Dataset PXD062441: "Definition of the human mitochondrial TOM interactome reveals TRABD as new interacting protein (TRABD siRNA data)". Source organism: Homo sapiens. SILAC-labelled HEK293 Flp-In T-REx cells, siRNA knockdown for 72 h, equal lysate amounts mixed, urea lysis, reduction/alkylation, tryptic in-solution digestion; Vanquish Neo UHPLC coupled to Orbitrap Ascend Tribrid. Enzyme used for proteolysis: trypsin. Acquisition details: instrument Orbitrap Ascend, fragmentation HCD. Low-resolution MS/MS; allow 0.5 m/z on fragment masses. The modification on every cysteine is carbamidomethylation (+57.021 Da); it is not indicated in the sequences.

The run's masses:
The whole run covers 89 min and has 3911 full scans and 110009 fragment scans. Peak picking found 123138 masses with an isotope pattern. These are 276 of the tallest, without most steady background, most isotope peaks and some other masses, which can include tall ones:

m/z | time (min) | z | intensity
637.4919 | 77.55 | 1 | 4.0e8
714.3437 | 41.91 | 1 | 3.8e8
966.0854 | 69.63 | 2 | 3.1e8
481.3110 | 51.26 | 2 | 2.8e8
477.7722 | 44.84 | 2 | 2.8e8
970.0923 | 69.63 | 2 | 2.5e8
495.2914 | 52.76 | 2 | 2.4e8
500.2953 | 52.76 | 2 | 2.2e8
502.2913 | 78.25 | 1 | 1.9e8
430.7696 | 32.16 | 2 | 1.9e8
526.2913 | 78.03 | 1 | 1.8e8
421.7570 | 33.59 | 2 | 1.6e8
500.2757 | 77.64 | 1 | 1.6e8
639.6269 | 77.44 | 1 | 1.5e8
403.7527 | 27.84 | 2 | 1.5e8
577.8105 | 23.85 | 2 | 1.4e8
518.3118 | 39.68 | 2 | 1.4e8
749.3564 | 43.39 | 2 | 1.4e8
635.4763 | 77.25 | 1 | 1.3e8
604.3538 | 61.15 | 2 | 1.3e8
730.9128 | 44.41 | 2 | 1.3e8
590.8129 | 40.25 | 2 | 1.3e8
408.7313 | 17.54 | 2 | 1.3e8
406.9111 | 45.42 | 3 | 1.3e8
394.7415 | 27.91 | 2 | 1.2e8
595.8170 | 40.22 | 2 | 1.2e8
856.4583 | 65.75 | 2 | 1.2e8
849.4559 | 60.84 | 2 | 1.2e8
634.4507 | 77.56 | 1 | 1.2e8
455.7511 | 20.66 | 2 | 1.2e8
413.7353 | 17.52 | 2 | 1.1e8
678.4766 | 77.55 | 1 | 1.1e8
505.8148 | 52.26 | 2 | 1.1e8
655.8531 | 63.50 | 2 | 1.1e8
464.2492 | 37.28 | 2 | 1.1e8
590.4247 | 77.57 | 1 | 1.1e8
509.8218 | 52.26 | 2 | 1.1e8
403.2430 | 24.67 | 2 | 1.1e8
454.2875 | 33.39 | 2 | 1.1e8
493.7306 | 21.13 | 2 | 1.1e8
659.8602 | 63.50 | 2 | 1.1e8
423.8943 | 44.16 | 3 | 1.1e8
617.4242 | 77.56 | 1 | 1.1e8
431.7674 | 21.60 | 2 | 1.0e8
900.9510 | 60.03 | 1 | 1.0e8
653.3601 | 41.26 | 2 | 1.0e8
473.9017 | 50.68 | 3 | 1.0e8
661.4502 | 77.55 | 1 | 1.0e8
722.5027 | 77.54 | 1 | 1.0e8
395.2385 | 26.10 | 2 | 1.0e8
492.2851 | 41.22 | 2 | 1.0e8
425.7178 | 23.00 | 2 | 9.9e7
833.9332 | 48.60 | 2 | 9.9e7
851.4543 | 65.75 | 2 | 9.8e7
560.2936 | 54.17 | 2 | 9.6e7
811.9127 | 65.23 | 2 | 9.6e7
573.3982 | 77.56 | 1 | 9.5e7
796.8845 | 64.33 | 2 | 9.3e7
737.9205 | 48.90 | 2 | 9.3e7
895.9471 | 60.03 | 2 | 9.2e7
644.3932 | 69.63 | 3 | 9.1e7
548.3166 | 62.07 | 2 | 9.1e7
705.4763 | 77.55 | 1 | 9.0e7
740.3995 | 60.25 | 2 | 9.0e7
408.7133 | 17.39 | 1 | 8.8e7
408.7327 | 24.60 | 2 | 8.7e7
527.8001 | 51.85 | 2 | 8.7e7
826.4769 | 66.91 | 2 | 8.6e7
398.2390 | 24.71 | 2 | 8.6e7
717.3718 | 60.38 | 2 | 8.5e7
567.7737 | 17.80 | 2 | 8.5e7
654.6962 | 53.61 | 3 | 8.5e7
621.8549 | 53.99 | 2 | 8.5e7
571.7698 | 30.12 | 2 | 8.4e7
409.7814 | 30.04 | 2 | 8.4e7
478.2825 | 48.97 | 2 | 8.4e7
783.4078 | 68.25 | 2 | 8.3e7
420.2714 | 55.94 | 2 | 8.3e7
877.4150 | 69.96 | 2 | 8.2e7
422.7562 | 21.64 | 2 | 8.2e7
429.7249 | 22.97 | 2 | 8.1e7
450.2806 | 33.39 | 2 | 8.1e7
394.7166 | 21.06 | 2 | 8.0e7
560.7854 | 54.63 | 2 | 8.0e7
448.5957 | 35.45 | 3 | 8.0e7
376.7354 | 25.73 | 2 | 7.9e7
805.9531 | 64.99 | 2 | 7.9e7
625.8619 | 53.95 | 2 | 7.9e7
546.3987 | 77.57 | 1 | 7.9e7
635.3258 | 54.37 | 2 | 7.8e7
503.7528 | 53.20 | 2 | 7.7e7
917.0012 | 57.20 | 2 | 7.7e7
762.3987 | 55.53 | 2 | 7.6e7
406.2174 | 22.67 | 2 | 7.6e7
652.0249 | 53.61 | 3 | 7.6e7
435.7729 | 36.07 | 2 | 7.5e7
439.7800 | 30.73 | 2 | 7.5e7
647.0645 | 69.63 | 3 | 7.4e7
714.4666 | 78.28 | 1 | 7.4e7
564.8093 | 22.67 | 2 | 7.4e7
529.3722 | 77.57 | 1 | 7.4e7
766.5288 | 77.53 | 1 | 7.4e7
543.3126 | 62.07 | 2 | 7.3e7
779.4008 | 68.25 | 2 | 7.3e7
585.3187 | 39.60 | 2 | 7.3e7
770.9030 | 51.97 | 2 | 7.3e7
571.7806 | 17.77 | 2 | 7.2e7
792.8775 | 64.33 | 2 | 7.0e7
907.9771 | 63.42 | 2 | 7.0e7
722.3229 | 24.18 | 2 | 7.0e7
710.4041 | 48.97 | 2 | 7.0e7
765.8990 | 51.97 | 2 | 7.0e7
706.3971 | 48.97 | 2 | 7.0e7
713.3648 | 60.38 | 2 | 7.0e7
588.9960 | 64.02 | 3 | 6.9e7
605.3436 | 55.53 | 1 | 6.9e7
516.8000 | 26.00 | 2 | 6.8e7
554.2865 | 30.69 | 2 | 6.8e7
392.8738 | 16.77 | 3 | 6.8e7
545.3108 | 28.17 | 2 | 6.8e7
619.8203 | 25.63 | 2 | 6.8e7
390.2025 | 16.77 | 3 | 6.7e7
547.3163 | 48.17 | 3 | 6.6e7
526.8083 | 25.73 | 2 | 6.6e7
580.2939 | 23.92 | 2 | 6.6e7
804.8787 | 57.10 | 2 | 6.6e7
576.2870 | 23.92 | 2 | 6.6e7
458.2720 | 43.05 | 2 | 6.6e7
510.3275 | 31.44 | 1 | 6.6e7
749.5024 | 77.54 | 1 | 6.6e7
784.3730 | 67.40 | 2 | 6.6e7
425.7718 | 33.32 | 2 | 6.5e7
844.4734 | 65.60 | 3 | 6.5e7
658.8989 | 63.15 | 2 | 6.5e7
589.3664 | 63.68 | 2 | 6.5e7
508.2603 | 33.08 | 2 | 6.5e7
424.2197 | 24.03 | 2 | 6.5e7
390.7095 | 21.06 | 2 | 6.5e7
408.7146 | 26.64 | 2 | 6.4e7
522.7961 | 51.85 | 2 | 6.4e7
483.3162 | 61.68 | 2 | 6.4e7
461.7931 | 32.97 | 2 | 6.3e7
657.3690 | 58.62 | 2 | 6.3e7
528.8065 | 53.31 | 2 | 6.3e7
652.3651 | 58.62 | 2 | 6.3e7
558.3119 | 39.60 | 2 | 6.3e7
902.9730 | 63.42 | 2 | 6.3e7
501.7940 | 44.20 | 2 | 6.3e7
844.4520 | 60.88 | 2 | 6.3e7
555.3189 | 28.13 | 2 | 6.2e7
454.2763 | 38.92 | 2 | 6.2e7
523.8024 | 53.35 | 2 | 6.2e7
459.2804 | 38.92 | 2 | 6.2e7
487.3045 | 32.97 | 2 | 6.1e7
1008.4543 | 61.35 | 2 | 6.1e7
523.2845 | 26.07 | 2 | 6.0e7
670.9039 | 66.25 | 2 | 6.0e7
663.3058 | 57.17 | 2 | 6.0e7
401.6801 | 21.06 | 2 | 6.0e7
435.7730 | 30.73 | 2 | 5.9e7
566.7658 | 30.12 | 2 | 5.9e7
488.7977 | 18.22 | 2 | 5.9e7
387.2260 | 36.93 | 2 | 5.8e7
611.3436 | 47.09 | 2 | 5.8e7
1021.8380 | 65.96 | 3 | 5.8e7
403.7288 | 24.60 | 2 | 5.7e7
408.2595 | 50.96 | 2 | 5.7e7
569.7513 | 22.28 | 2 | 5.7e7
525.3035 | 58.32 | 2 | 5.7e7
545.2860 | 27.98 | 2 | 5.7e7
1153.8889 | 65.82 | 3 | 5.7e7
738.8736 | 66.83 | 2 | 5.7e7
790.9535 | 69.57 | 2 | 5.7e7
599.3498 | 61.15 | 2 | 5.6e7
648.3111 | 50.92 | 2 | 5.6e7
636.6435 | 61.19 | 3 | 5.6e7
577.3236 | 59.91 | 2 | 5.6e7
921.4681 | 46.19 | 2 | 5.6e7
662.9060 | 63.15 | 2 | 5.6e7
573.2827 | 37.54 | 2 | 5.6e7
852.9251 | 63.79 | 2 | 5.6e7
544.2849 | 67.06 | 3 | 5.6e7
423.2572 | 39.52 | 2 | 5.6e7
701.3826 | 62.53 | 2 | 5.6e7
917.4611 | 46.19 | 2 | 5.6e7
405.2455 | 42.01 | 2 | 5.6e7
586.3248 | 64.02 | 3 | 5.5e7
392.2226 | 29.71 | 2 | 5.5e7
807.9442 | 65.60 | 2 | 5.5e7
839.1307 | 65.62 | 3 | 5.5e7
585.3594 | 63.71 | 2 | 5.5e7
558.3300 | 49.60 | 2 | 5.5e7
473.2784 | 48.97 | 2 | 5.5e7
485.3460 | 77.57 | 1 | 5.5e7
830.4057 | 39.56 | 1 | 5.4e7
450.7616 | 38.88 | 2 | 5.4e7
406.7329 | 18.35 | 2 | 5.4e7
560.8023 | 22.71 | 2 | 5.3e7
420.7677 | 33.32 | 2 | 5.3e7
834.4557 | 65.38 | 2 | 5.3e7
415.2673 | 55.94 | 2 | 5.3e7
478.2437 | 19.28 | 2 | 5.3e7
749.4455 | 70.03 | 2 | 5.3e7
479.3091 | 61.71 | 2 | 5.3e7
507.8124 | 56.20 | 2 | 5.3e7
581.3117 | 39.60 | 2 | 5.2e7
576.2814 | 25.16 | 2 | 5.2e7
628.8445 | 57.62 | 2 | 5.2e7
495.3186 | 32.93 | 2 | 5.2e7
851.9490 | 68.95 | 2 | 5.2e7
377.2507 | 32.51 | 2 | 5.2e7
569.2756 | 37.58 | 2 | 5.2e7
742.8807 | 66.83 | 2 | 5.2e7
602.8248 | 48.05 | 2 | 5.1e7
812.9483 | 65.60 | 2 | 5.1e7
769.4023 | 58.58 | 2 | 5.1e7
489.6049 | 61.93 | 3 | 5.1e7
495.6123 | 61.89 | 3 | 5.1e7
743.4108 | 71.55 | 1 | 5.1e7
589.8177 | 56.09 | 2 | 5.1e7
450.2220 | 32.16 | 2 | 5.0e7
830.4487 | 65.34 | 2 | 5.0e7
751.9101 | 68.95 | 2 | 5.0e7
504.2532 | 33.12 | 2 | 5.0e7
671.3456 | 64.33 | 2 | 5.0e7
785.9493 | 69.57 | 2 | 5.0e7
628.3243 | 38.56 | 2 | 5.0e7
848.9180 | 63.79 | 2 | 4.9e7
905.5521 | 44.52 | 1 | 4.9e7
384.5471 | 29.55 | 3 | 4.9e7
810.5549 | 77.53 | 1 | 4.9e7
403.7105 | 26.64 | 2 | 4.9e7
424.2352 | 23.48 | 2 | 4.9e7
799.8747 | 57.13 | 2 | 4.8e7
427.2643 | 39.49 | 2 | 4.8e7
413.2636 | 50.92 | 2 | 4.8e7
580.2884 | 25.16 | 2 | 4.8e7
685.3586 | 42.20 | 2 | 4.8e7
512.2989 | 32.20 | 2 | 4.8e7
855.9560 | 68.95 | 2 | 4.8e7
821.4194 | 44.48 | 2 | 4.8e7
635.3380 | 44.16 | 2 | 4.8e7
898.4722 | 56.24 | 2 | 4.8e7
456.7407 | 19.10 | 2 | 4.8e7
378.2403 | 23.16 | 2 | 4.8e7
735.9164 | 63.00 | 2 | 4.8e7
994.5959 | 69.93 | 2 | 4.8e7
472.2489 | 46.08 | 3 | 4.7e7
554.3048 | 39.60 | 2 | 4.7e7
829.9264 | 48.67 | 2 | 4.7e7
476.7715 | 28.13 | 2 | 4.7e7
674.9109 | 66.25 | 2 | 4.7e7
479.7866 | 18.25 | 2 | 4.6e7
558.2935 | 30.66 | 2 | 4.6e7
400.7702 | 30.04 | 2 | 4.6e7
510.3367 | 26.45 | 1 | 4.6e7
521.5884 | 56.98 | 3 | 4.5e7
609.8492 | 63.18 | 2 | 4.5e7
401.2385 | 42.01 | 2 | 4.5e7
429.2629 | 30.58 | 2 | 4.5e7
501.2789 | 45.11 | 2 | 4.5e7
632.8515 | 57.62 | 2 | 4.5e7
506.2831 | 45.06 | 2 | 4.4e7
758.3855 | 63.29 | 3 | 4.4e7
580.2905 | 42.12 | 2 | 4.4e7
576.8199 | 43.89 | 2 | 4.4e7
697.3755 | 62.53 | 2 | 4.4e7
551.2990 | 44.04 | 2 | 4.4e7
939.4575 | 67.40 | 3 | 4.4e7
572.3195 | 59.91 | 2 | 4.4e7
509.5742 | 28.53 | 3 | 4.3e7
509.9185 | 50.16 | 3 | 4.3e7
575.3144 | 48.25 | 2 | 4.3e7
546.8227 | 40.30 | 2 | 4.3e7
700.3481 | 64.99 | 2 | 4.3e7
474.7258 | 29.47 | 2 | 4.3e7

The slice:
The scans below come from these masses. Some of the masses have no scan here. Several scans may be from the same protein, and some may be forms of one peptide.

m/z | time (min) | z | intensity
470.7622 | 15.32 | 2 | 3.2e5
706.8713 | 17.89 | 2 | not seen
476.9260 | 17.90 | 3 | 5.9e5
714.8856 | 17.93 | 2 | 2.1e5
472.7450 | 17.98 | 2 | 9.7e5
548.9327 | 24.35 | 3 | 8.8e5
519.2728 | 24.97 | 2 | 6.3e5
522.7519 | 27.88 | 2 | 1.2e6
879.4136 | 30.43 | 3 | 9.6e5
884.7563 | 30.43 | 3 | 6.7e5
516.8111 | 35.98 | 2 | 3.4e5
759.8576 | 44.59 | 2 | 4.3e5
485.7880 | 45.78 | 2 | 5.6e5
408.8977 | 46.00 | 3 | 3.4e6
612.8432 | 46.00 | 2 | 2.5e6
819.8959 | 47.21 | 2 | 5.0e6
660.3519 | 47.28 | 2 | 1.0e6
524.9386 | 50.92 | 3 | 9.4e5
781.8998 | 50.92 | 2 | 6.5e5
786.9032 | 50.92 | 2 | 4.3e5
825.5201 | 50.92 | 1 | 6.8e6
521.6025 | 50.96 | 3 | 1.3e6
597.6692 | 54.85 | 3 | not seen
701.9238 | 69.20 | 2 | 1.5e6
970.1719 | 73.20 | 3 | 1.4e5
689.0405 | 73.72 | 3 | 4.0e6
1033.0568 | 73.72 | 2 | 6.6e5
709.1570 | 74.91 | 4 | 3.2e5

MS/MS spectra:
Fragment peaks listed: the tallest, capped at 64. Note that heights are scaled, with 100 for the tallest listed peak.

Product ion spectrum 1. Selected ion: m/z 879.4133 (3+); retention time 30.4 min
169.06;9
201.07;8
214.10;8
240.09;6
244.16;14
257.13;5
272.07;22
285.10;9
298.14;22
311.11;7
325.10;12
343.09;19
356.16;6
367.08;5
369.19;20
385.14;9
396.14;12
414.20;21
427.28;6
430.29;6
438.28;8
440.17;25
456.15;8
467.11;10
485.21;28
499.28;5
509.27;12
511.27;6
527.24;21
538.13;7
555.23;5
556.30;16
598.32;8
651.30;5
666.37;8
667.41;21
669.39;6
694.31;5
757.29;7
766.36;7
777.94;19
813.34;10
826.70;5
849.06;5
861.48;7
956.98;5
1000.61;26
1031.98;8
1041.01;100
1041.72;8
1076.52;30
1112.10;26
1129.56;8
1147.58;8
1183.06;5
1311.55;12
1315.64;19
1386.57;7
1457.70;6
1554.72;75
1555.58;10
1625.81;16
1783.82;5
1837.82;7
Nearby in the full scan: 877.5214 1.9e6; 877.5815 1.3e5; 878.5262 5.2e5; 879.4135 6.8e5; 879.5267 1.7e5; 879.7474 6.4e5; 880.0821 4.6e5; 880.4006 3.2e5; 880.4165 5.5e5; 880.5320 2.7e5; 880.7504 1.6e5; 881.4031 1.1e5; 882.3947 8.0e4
First choice: AAEAAAAPAESAAPAAGEEPSKEEGEPK (prob. 99%)
Source protein: Brain acid soluble protein 1 (BASP1, P80723)
Assignments: y(21)(2+) 1041.01, y(15) 1554.72, y(22)(2+) 1076.52, b(6) 485.21, y(9) 1000.61, y(23)(2+) 1112.10, b(3) 272.07, b(5) 414.20, y(12) 1315.64, y(15)(2+) 777.94, b(4) 343.09, y(16) 1625.81, b(7) 556.30, y(2) 244.16, b(5)-H2O 396.14, b(4)-H2O 325.10, y(15)+i 1555.58, y(16)(2+) 813.34, y(24)(2+) 1147.58, y(21)-H2O(2+) 1031.98, y(10) 1129.56, y(13) 1386.57, y(3)-NH3 356.16, y(14) 1457.70, b(10)(2+) 427.28, y(4) 430.29, y(17)(2+) 849.06, y(25)(2+) 1183.06, y(19)(2+) 956.98, y(18) 1783.82

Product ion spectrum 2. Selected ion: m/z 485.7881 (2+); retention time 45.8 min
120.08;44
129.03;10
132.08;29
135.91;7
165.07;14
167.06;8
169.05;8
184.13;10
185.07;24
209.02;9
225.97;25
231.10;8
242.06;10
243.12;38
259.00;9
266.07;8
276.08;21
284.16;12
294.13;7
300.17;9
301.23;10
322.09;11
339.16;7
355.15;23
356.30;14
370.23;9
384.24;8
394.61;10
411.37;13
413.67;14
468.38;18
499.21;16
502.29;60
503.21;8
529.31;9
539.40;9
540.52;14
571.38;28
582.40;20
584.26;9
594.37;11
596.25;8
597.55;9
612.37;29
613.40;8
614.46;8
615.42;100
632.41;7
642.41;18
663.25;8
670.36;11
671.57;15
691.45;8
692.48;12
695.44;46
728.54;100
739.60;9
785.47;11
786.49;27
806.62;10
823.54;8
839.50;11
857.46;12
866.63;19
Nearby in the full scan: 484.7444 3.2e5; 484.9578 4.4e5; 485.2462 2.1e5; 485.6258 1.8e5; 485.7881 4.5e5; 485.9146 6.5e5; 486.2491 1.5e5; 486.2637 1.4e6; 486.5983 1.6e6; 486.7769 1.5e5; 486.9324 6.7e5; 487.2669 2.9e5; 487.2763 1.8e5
First choice: NQIIFAVR(+10) (prob. 99%)
Source protein: Molybdopterin synthase sulfur carrier subunit (MOCS2, O96033)
Assignments: y(6) 728.54, y(5) 615.42, y(4) 502.29, F immonium 120.08, b(2) 243.12, b(7) 786.49, y(1) 185.07, y(3) 355.15, y(2) 284.16, b(6)-NH3 670.36, y(7)-NH3 839.50, y(4)+i 503.21, b(3)-NH3 339.16

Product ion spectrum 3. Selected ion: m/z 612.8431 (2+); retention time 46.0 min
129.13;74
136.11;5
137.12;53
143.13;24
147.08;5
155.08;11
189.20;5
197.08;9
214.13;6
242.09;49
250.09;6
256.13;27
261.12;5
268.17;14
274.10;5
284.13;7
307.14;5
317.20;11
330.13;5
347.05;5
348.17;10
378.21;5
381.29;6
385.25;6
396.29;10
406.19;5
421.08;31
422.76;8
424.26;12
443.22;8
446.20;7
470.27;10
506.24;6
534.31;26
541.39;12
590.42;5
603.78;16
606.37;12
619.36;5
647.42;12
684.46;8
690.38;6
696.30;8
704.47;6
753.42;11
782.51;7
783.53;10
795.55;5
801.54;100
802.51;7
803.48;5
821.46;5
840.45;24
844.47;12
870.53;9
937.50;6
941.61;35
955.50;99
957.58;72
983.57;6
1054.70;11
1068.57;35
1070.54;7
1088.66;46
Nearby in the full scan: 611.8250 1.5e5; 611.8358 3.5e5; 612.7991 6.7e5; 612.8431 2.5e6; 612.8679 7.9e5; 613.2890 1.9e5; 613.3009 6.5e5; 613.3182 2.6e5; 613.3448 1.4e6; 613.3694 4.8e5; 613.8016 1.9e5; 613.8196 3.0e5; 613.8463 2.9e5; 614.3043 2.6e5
First choice: K(+8)MGVPYCIIK(+8) (prob. 99%)
Source protein: Large ribosomal subunit protein eL8 (RPL7A, P62424)
Assignments: y(6) 801.54, y(8) 957.58, y(1)-H2O 137.12, y(9) 1088.66, precursor-H2O(2+) 603.78, b(2) or y(2) 268.17, b(7) 844.47, b(4) 424.26, y(4) 541.39, y(1) 155.08, y(6)-H2O 783.53, a(4) 396.29, b(6) 684.46, b(9) 1070.54, y(6)+i 802.51, y(5) 704.47, y(3) 381.29, b(4)-H2O 406.19, Y immonium 136.11, b(3)-H2O 307.14

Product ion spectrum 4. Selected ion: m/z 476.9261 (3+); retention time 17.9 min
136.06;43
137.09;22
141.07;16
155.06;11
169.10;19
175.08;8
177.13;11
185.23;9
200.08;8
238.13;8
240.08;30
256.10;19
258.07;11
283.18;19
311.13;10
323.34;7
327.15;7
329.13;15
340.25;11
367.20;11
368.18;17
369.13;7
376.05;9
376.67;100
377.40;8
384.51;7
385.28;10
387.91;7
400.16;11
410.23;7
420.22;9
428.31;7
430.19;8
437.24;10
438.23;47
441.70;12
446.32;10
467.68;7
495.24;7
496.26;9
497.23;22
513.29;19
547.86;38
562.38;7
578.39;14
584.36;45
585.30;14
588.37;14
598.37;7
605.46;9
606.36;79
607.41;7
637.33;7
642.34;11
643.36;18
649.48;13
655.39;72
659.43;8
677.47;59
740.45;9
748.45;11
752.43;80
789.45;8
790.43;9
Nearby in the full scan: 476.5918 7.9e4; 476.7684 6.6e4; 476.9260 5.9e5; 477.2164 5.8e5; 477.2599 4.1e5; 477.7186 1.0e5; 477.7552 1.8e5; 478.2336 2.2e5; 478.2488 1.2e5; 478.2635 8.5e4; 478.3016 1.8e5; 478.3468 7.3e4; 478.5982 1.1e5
First choice: K(+8)TEAPAAPAAQETK(+8) (prob. 99%)
Source protein: Brain acid soluble protein 1 (BASP1, P80723)
Assignments: y(7)(2+) 376.67, y(7) 752.43, b(6) 606.36, y(6) 655.39, b(7) 677.47, b(4) 438.23, y(5) 584.36, y(4) 513.29, y(2) 256.10, y(5)+i 585.30, a(6) or b(12)-H2O(2+) 578.39, b(6)-H2O 588.37, y(1) 155.06, b(3) 367.20, y(3) 385.28, b(4)-H2O 420.22, y(10)(2+) or y(4)-NH3 496.26, a(4) 410.23, b(6)+i 607.41, y(4)-H2O 495.24, b(8)(2+) 387.91, y(6)-H2O 637.33

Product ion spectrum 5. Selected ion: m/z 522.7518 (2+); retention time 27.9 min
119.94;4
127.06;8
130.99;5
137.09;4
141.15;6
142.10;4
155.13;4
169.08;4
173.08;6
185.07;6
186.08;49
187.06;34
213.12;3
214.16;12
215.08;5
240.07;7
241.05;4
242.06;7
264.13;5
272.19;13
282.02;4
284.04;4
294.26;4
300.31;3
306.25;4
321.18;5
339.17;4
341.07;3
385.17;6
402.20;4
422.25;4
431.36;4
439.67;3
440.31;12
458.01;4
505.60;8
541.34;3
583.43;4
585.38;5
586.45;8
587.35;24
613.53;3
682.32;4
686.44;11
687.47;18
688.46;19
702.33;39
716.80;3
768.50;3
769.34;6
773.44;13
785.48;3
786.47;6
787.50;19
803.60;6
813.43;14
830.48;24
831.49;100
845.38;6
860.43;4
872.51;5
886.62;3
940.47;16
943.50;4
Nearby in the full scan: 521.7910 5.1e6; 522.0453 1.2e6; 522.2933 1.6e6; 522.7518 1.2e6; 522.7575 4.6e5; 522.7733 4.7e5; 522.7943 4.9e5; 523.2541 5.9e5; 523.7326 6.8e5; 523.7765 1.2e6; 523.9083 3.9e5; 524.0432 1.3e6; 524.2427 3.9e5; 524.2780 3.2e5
First choice: NVEDFTGPR(+10) (prob. 99%)
Source protein: Signal peptidase complex subunit 3 (SPCS3, P61009)
Assignments: y(7) 831.49, a(2) 186.08, y(6) 702.33, y(5) 587.35, b(6)-H2O 688.46, y(7)-H2O 813.43, y(4) 440.31, b(2) 214.16, y(1) 185.07, y(3)-H2O 321.18, y(4)-H2O 422.25, y(3) 339.17, b(8) 860.43

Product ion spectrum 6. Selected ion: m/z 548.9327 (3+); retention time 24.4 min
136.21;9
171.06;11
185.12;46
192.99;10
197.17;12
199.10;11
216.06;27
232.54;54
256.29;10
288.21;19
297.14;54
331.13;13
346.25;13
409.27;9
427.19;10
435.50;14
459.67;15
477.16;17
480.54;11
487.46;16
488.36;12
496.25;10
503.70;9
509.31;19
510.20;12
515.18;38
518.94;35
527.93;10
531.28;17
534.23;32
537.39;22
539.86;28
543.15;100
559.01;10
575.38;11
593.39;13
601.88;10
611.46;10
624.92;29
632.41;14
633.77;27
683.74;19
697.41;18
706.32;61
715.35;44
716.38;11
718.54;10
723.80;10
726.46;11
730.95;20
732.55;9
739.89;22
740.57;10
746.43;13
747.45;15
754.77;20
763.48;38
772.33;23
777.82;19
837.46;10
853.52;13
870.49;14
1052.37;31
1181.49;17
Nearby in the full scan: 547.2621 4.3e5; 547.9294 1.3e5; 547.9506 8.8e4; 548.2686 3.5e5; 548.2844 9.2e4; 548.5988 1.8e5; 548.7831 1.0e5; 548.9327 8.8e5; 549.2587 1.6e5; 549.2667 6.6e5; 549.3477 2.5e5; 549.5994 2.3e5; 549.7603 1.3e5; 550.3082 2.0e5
First choice: TNYNDR(+10)YDEIR(+10)R(+10) (prob. 99%)
Source protein: Large ribosomal subunit protein eL8 (RPL7A, P62424)
Assignments: precursor-H2O(3+) 543.15, y(10)-H2O(2+) 706.32, y(3)(2+) 232.54, y(4)(2+) 297.14, y(1) 185.12, y(10)(2+) 715.35, y(11)(3+) 515.18, y(11)-H2O(2+) 763.48, y(7)(2+) 518.94, b(8) 1052.37, b(2) 216.06, y(9)(2+) 633.77, y(11)(2+) 772.33, b(11)(2+) 730.95, b(9) 1181.49, y(4) 593.39, y(4)-H2O 575.38, b(2)-NH3 199.10, Y immonium 136.21

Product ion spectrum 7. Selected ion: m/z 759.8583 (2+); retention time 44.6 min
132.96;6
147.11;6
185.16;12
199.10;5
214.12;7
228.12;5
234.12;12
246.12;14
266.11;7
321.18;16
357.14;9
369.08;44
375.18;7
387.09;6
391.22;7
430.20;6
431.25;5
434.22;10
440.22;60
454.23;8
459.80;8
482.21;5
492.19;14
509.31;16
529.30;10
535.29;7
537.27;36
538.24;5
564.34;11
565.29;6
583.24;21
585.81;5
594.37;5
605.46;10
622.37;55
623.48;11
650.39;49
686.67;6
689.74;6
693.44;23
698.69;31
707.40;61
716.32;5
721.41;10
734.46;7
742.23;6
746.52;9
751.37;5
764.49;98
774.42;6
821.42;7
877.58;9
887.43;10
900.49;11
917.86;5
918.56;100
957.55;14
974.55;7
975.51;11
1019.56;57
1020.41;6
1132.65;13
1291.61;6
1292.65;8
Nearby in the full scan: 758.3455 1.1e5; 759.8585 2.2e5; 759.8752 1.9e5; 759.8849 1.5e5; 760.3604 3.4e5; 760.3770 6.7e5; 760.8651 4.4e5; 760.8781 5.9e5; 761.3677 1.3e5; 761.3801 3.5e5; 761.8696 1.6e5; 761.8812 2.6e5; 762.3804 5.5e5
First choice: EPCITPSGITYDR(+10) (prob. 99%)
Source protein: E3 ubiquitin-protein ligase CHIP (STUB1, Q9UNE7)
Assignments: y(8) 918.56, y(9) 1019.56, b(3)-H2O 369.08, b(5)-H2O 583.24, y(10) 1132.65, y(1) 185.16, y(8)-H2O 900.49, y(4) 564.34, y(11) 1292.65, y(8)(2+) 459.80, y(6) 734.46, y(7) 821.42, y(9)+i 1020.41, b(3) 387.09, b(4)-H2O 482.21, a(2) 199.10, y(6)-H2O 716.32

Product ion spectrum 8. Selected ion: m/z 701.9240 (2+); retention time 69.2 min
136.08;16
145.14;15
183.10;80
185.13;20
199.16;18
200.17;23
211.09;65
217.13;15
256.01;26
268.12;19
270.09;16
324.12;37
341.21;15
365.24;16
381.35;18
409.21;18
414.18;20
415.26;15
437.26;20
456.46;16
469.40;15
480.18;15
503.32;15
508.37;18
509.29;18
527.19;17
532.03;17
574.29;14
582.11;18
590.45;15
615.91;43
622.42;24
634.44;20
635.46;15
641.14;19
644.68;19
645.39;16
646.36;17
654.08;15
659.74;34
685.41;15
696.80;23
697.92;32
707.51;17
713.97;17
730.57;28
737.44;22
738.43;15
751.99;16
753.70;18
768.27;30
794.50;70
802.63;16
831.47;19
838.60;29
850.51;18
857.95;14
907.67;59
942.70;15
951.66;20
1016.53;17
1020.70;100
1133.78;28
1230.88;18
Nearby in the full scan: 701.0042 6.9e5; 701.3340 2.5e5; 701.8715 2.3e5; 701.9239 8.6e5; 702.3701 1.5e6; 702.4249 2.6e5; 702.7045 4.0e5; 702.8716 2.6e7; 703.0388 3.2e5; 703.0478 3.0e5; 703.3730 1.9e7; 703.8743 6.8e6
First choice: TAPLLLSYYLIK(+8) (prob. 99%)
Source protein: Nuclear pore complex protein Nup160 (NUP160, Q12769)
Assignments: y(8) 1020.70, y(6) 794.50, y(7) 907.67, y(10)(2+) 615.91, y(9) 1133.78, y(10) 1230.88, y(3) 381.35, y(5) 707.51, b(4)-H2O 365.24, Y immonium 136.08, b(3) 270.09, a(2) 145.14

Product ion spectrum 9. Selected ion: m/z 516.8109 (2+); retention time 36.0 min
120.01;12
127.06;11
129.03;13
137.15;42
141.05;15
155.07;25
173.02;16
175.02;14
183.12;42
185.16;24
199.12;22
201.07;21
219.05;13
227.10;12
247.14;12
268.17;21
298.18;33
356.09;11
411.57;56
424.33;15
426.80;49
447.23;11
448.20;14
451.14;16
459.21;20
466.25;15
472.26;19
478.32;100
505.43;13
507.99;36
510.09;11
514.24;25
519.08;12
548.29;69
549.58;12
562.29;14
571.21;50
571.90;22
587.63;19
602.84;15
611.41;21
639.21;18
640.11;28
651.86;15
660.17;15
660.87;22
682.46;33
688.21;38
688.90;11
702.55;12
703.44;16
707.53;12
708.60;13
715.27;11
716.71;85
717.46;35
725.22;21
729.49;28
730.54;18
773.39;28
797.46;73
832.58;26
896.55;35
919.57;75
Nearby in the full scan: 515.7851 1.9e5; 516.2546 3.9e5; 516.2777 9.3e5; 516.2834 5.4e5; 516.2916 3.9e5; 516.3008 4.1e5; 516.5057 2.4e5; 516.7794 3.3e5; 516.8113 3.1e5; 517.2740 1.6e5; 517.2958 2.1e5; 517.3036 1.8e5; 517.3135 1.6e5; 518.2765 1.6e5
First choice: K(+8)VDAAELLR(+10) (prob. 99%)
Source protein: Nuclear pore complex protein Nup160 (NUP160, Q12769)
Assignments: y(7) 797.46, precursor-H2O(2+) 507.99, y(8) 896.55, y(2) 298.18, y(6) 682.46, y(1) 185.16, y(5) 611.41

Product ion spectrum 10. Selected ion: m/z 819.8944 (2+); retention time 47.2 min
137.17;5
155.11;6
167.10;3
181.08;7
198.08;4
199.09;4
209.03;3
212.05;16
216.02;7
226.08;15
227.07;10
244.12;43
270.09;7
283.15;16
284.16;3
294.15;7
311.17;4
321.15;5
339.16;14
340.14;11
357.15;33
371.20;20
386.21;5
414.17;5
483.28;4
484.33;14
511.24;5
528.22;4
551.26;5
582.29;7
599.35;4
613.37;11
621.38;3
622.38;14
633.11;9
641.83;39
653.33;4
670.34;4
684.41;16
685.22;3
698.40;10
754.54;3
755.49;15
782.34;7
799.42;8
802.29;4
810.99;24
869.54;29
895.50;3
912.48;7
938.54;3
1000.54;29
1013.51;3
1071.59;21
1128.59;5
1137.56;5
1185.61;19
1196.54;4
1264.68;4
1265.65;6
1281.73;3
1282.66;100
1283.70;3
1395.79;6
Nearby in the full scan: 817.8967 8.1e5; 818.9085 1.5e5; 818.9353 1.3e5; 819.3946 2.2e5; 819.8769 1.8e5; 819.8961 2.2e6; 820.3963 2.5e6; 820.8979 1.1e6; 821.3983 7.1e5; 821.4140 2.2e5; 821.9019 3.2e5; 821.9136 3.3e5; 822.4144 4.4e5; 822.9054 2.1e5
First choice: QDLPNAMNAAEITDK(+8) (prob. 99%)
Source protein: ADP-ribosylation factor 1 (ARF1, P84077) (or a close relative)
Assignments: y(12) 1282.66, b(2) 244.12, y(12)(2+) 641.83, b(3) 357.15, y(8) 869.54, y(9) 1000.54, precursor-H2O(2+) 810.99, y(10) 1071.59, y(3) 371.20, y(11) 1185.61, y(6) 684.41, y(7) 755.49, b(2)-H2O 226.08, b(6)-NH3 622.38, b(3)-H2O 339.16, y(4) 484.33, y(5) 613.37, y(13)(2+) 698.40, y(12)-H2O(2+) 633.11, y(2) 270.09, y(1) 155.11, y(13) 1395.79, y(12)-NH3 1265.65, y(1)-H2O 137.17, b(5)-NH3 551.26, b(11)-H2O 1137.56, y(12)-H2O 1264.68, y(12)+i 1283.70, b(9)-NH3 938.54, b(6)-H2O 621.38, y(6)+i 685.22

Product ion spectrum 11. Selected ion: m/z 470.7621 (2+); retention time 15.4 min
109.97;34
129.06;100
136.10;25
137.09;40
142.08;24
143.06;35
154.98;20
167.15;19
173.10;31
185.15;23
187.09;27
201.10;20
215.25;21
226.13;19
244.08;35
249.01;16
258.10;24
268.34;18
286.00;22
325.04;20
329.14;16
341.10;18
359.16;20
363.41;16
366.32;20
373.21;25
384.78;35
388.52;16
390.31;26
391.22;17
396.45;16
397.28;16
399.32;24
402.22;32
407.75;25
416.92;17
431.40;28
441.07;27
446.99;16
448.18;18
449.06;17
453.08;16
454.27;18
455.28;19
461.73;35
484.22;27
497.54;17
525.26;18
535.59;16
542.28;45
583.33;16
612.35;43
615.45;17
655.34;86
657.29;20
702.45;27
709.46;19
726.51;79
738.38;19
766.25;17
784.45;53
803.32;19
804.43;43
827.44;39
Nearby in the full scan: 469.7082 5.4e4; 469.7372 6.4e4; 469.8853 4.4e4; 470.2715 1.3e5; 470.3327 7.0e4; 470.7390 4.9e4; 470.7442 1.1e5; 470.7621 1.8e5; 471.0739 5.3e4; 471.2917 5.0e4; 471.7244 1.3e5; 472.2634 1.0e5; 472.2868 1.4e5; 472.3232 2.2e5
First choice: LTNSAEVAK(+8) (prob. 99%)
Source protein: Heat shock 70 kDa protein 14 (HSPA14, Q0VDF9)
Assignments: y(7) 726.51, y(6) 612.35, y(1)-H2O 137.09, y(8) 827.44, precursor-H2O(2+) 461.73, a(2) 187.09, b(2) 215.25, y(3) 325.04, y(1) 154.98, y(2) 226.13, y(5) 525.26, y(4) 454.27, b(3) 329.14

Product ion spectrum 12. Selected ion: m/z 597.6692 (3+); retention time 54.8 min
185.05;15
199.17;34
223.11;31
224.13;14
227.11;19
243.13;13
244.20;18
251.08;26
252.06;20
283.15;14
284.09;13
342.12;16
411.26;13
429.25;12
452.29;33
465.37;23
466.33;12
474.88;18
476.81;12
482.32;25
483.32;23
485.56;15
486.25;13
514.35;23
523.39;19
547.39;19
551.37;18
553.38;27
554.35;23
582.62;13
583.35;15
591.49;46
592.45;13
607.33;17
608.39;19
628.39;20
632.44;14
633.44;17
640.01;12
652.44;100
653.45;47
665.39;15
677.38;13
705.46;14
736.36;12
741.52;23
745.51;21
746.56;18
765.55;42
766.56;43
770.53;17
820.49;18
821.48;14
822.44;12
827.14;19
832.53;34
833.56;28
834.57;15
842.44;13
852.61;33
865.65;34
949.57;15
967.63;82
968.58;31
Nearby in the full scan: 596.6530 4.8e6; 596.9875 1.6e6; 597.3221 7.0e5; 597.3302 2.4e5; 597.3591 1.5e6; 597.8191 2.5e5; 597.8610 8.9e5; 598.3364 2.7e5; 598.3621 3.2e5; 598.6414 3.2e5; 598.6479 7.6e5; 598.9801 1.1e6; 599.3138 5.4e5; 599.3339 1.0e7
First choice: none found

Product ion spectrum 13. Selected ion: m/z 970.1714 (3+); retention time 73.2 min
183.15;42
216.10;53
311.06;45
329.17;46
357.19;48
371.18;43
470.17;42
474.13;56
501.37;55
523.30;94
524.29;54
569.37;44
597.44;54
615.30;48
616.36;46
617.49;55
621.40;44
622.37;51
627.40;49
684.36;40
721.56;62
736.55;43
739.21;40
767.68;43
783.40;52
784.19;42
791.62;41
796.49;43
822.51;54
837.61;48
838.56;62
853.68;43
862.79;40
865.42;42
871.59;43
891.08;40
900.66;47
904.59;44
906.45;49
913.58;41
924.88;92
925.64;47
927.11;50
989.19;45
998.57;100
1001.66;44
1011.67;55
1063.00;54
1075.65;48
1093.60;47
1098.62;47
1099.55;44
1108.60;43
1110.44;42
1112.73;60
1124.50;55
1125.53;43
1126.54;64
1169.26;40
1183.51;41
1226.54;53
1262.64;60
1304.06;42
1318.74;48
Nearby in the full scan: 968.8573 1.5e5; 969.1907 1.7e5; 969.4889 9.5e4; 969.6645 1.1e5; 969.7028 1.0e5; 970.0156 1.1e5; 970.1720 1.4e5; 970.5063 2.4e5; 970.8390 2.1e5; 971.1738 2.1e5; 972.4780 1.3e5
First choice: SQLQDLVEFPYVNLHNEVVGIIESR(+10) (prob. 99%)
Source protein: Nuclear pore complex protein Nup160 (NUP160, Q12769)
Assignments: y(17)(2+) 998.57, y(16)(2+) 924.88, y(11) 1262.64, y(19)(2+) 1112.73, y(9) 1011.67, y(18)(2+) 1063.00, y(21)(2+) 1226.54, b(2) 216.10, y(7) 783.40, y(5) 627.40, b(3) 329.17, b(13)(2+) 767.68, y(20)(2+) 1169.26, y(6) 684.36

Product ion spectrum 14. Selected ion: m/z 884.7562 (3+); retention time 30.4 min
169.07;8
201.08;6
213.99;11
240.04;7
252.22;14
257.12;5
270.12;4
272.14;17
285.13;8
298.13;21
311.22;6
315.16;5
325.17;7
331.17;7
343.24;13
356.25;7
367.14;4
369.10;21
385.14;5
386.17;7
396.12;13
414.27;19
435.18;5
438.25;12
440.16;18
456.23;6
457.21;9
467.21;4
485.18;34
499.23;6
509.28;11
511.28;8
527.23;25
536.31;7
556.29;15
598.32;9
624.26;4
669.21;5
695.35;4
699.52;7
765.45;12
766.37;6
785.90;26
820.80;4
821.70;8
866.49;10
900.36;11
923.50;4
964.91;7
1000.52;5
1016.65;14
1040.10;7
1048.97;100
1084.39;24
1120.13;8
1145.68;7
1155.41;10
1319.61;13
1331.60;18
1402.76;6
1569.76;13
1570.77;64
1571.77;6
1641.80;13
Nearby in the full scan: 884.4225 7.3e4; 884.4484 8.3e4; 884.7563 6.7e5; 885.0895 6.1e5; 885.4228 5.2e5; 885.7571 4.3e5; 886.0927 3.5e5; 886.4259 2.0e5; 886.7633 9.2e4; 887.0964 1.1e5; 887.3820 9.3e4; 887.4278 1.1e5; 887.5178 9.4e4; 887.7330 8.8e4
Compared with scan 1, the neutral mass is about 16.03 Da heavier. Shared peaks include scan 1's b(3), b(4), b(5), b(6) and b(7). Shifted by that mass: scan 1's y(9) to 1016.65, y(10) to 1145.68, y(12) to 1331.60, y(13) to 1402.76, y(15) to 1570.77.
First choice: AAEAAAAPAESAAPAAGEEPSK(+8)EEGEPK(+8) (prob. 99%)
Source protein: Brain acid soluble protein 1 (BASP1, P80723)
Assignments: y(21)(2+) 1048.97, y(15) 1570.77, b(6) 485.18, y(15)(2+) 785.90, y(22)(2+) 1084.39, b(5) 414.27, y(12) 1331.60, b(3) 272.14, b(7) 556.29, y(9) 1016.65, y(2) 252.22, b(4) 343.24, b(5)-H2O 396.12, y(16) 1641.80, y(4) 438.25, y(18)(2+) 900.36, y(24)(2+) 1155.41, a(6) 457.21, y(23)(2+) 1120.13, y(16)(2+) 821.70, y(10) 1145.68, a(5) 386.17, y(19)(2+) 964.91, b(4)-H2O 325.17, y(21)-H2O(2+) 1040.10, y(13) 1402.76, y(15)+i 1571.77, a(4) 315.16, y(20)(2+) 1000.52, b(6)-H2O 467.21

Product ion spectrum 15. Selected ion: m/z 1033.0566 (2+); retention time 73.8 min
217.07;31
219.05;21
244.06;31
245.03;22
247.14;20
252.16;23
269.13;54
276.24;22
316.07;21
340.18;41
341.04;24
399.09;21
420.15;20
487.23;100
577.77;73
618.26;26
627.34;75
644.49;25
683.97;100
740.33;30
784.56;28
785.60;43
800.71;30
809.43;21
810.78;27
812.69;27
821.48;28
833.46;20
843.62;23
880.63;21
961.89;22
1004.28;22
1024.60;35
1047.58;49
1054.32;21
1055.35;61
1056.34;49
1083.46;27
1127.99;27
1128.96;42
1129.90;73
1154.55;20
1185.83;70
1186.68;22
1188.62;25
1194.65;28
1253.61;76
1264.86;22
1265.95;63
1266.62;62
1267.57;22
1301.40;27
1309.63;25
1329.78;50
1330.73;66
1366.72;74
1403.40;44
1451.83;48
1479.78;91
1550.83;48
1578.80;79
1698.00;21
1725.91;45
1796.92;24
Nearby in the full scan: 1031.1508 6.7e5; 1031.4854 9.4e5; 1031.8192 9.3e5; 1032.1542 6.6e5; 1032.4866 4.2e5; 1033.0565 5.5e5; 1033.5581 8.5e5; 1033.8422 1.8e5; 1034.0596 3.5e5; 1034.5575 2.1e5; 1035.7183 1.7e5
First choice: MLAEDELR(+10)DAVLLVFANK(+8) (prob. 99%)
Source protein: ADP-ribosylation factor 1 (ARF1, P84077) (or a close relative)
Assignments: b(12)(2+) 683.97, y(4) 487.23, b(13) 1479.78, b(14) 1578.80, b(11) 1253.61, b(11)(2+) 627.34, b(12) 1366.72, b(10)(2+) 577.77, y(2) 269.13, b(15) 1725.91, y(3) 340.18, a(2) 217.07, b(13)(2+) 740.33, b(9) 1083.46, y(7) 812.69, b(16) 1796.92, y(2)-NH3 252.16, b(3) 316.07, b(10) 1154.55

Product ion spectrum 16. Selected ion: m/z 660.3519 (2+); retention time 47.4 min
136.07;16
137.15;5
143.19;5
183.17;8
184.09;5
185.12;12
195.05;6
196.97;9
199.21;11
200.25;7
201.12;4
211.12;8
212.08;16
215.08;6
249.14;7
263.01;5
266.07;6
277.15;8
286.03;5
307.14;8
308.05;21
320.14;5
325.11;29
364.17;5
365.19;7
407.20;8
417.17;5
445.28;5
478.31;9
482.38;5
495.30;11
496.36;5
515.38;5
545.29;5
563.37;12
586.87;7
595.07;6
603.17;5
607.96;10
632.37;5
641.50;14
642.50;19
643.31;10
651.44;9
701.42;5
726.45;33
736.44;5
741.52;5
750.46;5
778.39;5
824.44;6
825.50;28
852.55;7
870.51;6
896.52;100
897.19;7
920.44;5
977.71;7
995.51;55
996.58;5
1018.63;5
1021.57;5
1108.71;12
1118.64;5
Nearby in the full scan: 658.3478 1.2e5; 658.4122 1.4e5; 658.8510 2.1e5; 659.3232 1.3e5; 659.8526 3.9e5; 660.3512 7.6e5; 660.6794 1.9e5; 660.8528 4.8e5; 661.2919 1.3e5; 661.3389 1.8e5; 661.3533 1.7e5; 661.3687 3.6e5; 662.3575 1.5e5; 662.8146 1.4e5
First choice: NPLVAVYYTNR(+10) (prob. 99%)
Source protein: E3 ubiquitin-protein ligase CHIP (STUB1, Q9UNE7)
Assignments: y(7) 896.52, y(8) 995.51, y(5) 726.45, b(3) 325.11, y(6) 825.50, b(3)-NH3 308.05, b(2) 212.08, Y immonium 136.07, y(1) 185.12, y(9) 1108.71, y(4) 563.37, b(5) 495.30, precursor-H2O(2+) 651.44, b(5)-NH3 478.31, b(4)-NH3 407.20, b(3)-H2O 307.14, b(2)-NH3 195.05, b(9) 1021.57, y(8)+i 996.58, y(4)-H2O 545.29, b(10)-NH3 1118.64, b(8) 920.44, b(5)+i 496.36

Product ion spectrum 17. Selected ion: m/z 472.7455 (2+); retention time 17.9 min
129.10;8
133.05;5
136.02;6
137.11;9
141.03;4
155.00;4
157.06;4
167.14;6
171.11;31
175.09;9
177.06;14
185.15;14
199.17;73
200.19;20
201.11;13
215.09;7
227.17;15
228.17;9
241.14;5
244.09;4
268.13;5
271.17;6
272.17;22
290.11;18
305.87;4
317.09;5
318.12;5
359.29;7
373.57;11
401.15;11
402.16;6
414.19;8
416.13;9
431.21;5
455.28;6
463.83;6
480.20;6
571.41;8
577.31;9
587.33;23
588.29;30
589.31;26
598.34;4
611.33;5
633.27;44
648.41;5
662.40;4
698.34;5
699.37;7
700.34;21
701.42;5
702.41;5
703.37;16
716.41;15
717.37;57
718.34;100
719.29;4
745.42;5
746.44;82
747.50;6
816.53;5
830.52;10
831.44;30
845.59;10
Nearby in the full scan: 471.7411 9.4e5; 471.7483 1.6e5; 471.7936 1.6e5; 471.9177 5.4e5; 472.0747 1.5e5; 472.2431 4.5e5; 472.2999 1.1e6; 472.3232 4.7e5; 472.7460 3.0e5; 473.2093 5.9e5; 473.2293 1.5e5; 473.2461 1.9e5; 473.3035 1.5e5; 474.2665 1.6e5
First choice: VVLCGGSSR(+10) (prob. 99%)
Source protein: Heat shock 70 kDa protein 14 (HSPA14, Q0VDF9)
Assignments: y(7) 746.44, b(2) 199.17, y(6) 633.27, a(2) 171.11, y(2) 272.17, y(1) 185.15, y(4) 416.13, y(3) 359.29, y(1)-H2O 167.14, y(7)+i 747.50, precursor-H2O(2+) 463.83

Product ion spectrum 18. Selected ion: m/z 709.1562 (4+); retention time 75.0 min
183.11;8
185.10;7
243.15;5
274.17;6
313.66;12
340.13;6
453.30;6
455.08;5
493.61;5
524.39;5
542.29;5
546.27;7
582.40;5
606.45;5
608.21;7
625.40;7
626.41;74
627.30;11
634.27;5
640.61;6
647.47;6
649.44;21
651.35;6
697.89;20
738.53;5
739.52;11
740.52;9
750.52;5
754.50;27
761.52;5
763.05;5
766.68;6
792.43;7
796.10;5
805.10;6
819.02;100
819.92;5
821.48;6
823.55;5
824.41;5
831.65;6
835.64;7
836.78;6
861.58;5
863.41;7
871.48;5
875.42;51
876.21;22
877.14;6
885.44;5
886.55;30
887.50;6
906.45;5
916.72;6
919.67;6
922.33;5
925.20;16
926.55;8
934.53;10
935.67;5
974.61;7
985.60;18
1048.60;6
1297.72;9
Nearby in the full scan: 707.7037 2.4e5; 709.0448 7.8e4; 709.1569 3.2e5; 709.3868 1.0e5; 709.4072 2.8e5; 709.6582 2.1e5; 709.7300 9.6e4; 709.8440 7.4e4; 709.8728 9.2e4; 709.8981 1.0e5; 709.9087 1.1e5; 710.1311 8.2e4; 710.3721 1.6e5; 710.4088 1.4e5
First choice: K(+8)AQLVVIAHDVDPIELVVFLPALCR(+10) (prob. 99%)
Source protein: Large ribosomal subunit protein eL8 (RPL7A, P62424)
Assignments: b(15)(2+) 819.02, y(5) 626.41, b(16)(2+) 875.42, y(7) 886.55, b(14)(2+) 754.50, b(12)(2+) 649.44, b(13)(2+) 697.89, y(8) 985.60, b(17)(2+) 925.20, y(5)(2+) 313.66, y(6) 739.52, y(5)+i 627.30, b(12) 1297.72, y(1) 185.10, b(18)(2+) 974.61, y(7)+i 887.50, b(6) 647.47, b(8) 831.65

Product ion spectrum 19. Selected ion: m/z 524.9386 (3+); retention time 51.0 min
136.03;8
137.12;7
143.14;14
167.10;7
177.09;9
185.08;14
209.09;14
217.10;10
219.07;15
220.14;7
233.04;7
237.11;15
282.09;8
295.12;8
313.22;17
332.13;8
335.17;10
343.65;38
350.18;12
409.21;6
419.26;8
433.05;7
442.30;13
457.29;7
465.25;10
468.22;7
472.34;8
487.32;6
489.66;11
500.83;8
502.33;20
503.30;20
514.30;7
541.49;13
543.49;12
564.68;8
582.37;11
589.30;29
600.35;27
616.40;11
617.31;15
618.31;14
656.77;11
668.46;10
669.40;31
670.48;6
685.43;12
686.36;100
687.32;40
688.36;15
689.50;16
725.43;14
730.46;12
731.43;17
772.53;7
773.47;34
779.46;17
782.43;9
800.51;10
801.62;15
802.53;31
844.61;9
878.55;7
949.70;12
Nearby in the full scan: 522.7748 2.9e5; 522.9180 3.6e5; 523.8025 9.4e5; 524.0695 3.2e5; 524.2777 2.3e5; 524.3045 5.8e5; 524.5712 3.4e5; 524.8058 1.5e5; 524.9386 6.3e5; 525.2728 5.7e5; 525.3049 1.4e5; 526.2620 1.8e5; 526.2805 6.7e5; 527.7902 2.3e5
First choice: HVISYSLSPFEQR(+10) (prob. 99%)
Source protein: Cytochrome b-c1 complex subunit 8 (UQCRQ, O14949)
Assignments: y(5) 686.36, y(6) 773.47, y(4) 589.30, b(5) 600.35, y(2) 313.22, b(2) 237.11, b(4)(2+) or b(2)-H2O 219.07, a(2) 209.09, y(1) 185.08, y(3) 442.30, b(3) 350.18, b(5)-H2O 582.37, b(7) 800.51, b(7)-H2O 782.43, y(4)(2+) or y(2)-H2O 295.12, b(3)-H2O 332.13, b(4)-H2O 419.26, Y immonium 136.03, y(1)-H2O 167.10, y(8)(2+) 487.32

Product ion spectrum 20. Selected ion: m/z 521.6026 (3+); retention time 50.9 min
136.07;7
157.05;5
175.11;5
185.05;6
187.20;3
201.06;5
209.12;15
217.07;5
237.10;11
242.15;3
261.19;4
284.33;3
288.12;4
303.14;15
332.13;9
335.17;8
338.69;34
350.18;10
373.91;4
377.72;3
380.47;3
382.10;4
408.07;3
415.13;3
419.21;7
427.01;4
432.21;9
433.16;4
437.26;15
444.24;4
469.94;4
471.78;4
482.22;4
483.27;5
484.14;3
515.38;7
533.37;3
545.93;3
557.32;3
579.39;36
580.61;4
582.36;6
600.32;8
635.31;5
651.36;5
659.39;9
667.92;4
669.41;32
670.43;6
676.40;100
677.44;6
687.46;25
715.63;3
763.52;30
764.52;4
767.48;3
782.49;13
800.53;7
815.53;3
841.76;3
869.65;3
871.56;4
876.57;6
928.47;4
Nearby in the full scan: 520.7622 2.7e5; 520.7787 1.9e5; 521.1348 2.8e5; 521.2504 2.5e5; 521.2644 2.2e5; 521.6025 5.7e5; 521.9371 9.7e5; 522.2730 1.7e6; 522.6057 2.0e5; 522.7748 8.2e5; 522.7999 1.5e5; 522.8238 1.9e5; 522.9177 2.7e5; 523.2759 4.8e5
Relative to scan 19, this peptide measures about 10.01 Da lighter. Shared peaks include scan 19's b(2), b(3), b(5) and b(7). Moved by the same mass: that scan's y(1) to 175.11, y(2) to 303.14, y(3) to 432.21, y(4) to 579.39, y(5) to 676.40.
First choice: HVISYSLSPFEQR (prob. 99%)
Source protein: Cytochrome b-c1 complex subunit 8 (UQCRQ, O14949)
Assignments: y(5) 676.40, y(4) 579.39, y(5)(2+) 338.69, b(6)-H2O 669.41, y(6) 763.52, b(6) 687.46, y(2) 303.14, b(4) 437.26, a(2) 209.12, b(7)-H2O 782.49, b(2) 237.10, b(3) 350.18, y(3) 432.21, b(3)-H2O 332.13, y(5)-NH3 659.39, b(5) 600.32, b(6)-H2O(2+) 335.17, b(7) 800.53, Y immonium 136.07, b(5)-H2O 582.36, b(6)-H2O+i 670.43, y(7) 876.57, y(5)+i 677.44, y(1) 175.11, b(8)(2+) 444.24, y(6)+i 764.52

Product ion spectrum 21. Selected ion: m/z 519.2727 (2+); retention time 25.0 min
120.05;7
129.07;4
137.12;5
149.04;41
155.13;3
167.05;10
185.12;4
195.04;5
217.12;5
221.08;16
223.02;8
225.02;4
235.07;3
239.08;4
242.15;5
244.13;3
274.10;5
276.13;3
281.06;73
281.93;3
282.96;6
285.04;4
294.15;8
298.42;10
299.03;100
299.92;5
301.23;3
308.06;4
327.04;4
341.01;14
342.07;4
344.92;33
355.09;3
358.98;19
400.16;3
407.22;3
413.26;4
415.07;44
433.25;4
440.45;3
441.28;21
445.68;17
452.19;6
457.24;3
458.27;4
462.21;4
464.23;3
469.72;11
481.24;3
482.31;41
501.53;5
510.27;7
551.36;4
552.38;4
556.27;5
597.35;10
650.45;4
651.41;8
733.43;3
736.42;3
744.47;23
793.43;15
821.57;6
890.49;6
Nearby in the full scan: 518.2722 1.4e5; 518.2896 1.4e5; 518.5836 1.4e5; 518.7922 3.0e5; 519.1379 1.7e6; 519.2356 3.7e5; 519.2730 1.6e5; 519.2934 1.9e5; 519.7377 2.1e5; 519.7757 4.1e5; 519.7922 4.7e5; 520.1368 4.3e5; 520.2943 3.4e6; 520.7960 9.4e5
First choice: VGHFDPVTR(+10) (prob. 99%)
Source protein: E3 ubiquitin-protein ligase CHIP (STUB1, Q9UNE7)
Assignments: y(5)(2+) 299.03, y(4) 482.31, y(6) 744.47, b(4) 441.28, b(4)(2+) 221.08, y(8)(2+) 469.72, y(1)-H2O 167.05, y(5) 597.35, b(3) 294.15, F immonium 120.05, b(5) 556.27, a(2) 129.07, a(4) 413.26, y(1) 185.12, y(4)-H2O 464.23, b(3)-H2O 276.13

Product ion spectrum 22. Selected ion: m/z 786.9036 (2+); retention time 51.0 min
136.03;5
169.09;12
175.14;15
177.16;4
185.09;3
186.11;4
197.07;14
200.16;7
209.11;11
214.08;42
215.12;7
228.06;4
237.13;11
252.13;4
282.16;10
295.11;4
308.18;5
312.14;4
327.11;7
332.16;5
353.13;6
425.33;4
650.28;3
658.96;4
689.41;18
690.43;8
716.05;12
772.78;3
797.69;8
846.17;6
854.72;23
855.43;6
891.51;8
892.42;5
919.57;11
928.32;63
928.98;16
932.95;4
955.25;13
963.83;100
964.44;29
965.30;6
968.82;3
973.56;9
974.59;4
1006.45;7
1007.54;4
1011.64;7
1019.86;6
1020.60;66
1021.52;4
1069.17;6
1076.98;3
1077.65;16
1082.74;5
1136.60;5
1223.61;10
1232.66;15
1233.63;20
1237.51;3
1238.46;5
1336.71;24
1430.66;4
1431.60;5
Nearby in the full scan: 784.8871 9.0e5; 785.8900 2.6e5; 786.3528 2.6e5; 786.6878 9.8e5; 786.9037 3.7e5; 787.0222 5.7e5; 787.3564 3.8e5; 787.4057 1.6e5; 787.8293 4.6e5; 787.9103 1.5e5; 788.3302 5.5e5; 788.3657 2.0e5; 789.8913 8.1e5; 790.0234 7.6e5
First choice: HVISYSLSPFEQR(+10) (prob. 50%)
Source protein: Cytochrome b-c1 complex subunit 8 (UQCRQ, O14949), if the peptide is right
Assignments: y(11) 1336.71, a(11) 1232.66, b(2) 237.13, a(2) 209.11, y(10) 1223.61, y(8) 973.56, b(3)-H2O 332.16, Y immonium 136.03, y(9) 1136.60, y(8)+i 974.59, y(3)-NH3 425.33, y(2)-H2O 295.11, y(1) 185.09

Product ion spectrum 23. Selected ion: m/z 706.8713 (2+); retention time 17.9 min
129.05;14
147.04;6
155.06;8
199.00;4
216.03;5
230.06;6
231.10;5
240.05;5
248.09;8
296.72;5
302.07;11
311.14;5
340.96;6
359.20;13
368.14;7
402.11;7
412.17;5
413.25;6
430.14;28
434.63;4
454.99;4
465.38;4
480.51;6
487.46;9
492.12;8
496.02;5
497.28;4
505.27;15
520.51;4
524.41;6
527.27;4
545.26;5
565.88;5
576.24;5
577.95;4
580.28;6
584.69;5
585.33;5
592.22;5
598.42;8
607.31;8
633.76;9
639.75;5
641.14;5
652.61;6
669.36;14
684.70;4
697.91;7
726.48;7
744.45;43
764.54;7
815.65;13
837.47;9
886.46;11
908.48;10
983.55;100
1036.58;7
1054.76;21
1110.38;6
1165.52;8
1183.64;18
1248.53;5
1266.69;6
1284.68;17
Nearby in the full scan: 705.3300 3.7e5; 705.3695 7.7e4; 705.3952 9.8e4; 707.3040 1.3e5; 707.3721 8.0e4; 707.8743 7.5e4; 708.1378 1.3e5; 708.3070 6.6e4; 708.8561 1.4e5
First choice: KTEAPAAPAAQETK (prob. 99%)
Source protein: Brain acid soluble protein 1 (BASP1, P80723)
Assignments: y(10) 983.55, y(7) 744.45, b(4) 430.14, y(11) 1054.76, y(12) 1183.64, y(13) 1284.68, y(4) 505.27, b(7) 669.36, y(1)-H2O 129.05, b(3) 359.20, y(9) 886.46, b(10) 908.48, b(9) 837.47, b(13)(2+) or y(13)-H2O(2+) 633.76, b(12) 1165.52, y(10)(2+) 492.12, y(2) 248.09, b(6) 598.42, precursor-H2O(2+) 697.91, y(7)-H2O 726.48, b(6)-H2O 580.28, y(1) 147.04, b(4)-NH3 413.25, b(4)-H2O 412.17, y(5) 576.24, b(5) 527.27

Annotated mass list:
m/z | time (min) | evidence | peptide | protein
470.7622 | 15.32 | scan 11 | LTNSAEVAK(+8) | HSPA14
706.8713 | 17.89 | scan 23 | KTEAPAAPAAQETK | BASP1
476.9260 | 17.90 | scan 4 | K(+8)TEAPAAPAAQETK(+8) | BASP1
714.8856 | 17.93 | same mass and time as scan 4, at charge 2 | K(+8)TEAPAAPAAQETK(+8) | BASP1
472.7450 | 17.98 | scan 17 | VVLCGGSSR(+10) | HSPA14
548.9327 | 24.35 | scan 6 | TNYNDR(+10)YDEIR(+10)R(+10) | RPL7A
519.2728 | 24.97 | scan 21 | VGHFDPVTR(+10) | STUB1
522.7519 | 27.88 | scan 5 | NVEDFTGPR(+10) | SPCS3
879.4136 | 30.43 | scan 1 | AAEAAAAPAESAAPAAGEEPSKEEGEPK | BASP1
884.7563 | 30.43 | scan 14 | AAEAAAAPAESAAPAAGEEPSK(+8)EEGEPK(+8) | BASP1
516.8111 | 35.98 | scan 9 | K(+8)VDAAELLR(+10) | NUP160
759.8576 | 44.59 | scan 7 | EPCITPSGITYDR(+10) | STUB1
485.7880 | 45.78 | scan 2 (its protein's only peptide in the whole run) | NQIIFAVR(+10) | MOCS2 (rests on one peptide)
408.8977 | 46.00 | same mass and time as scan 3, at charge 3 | K(+8)MGVPYCIIK(+8) | RPL7A
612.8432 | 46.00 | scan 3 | K(+8)MGVPYCIIK(+8) | RPL7A
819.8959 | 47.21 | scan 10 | QDLPNAMNAAEITDK(+8) | ARF1 (or a close relative)
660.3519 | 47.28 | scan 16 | NPLVAVYYTNR(+10) | STUB1
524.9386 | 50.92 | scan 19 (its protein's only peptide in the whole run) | HVISYSLSPFEQR(+10) | UQCRQ (rests on one peptide)
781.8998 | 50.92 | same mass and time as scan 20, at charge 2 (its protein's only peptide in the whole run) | HVISYSLSPFEQR | UQCRQ (rests on one peptide)
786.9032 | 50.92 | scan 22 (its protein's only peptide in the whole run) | HVISYSLSPFEQR(+10) (only a guess) | UQCRQ, if the peptide is right (rests on one peptide)
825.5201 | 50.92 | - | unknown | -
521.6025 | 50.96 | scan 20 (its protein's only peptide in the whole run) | HVISYSLSPFEQR | UQCRQ (rests on one peptide)
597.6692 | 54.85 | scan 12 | unknown | -
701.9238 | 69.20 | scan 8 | TAPLLLSYYLIK(+8) | NUP160
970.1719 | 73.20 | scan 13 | SQLQDLVEFPYVNLHNEVVGIIESR(+10) | NUP160
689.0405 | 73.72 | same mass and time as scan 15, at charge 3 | MLAEDELR(+10)DAVLLVFANK(+8) | ARF1 (or a close relative)
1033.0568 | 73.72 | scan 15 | MLAEDELR(+10)DAVLLVFANK(+8) | ARF1 (or a close relative)
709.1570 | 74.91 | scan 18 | K(+8)AQLVVIAHDVDPIELVVFLPALCR(+10) | RPL7A

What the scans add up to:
- Scans 1, 4, 14 and 23: 2 peptides of Brain acid soluble protein 1 (BASP1, P80723). These scans cover residues 122-163 of its 227 residues.
- Scans 3, 6 and 18: 3 peptides of Large ribosomal subunit protein eL8 (RPL7A, P62424). These scans cover residues 151-185 and 224-235 of its 266 residues.
- Scans 7, 16 and 21: 3 peptides of E3 ubiquitin-protein ligase CHIP (STUB1, Q9UNE7). These scans cover residues 56-66, 242-254 and 264-272 of its 303 residues.
- Scans 8, 9 and 13: 3 peptides of Nuclear pore complex protein Nup160 (NUP160, Q12769). These scans cover residues 766-777, 1045-1069 and 1331-1339 of its 1436 residues.
- Scans 10 and 15: 2 peptides of ADP-ribosylation factor 1 (ARF1, P84077). These scans cover residues 110-142 of its 181 residues. Each could also come from a close relative.
- Scans 11 and 17: 2 peptides of Heat shock 70 kDa protein 14 (HSPA14, Q0VDF9). These scans cover residues 261-269 and 332-340 of its 509 residues.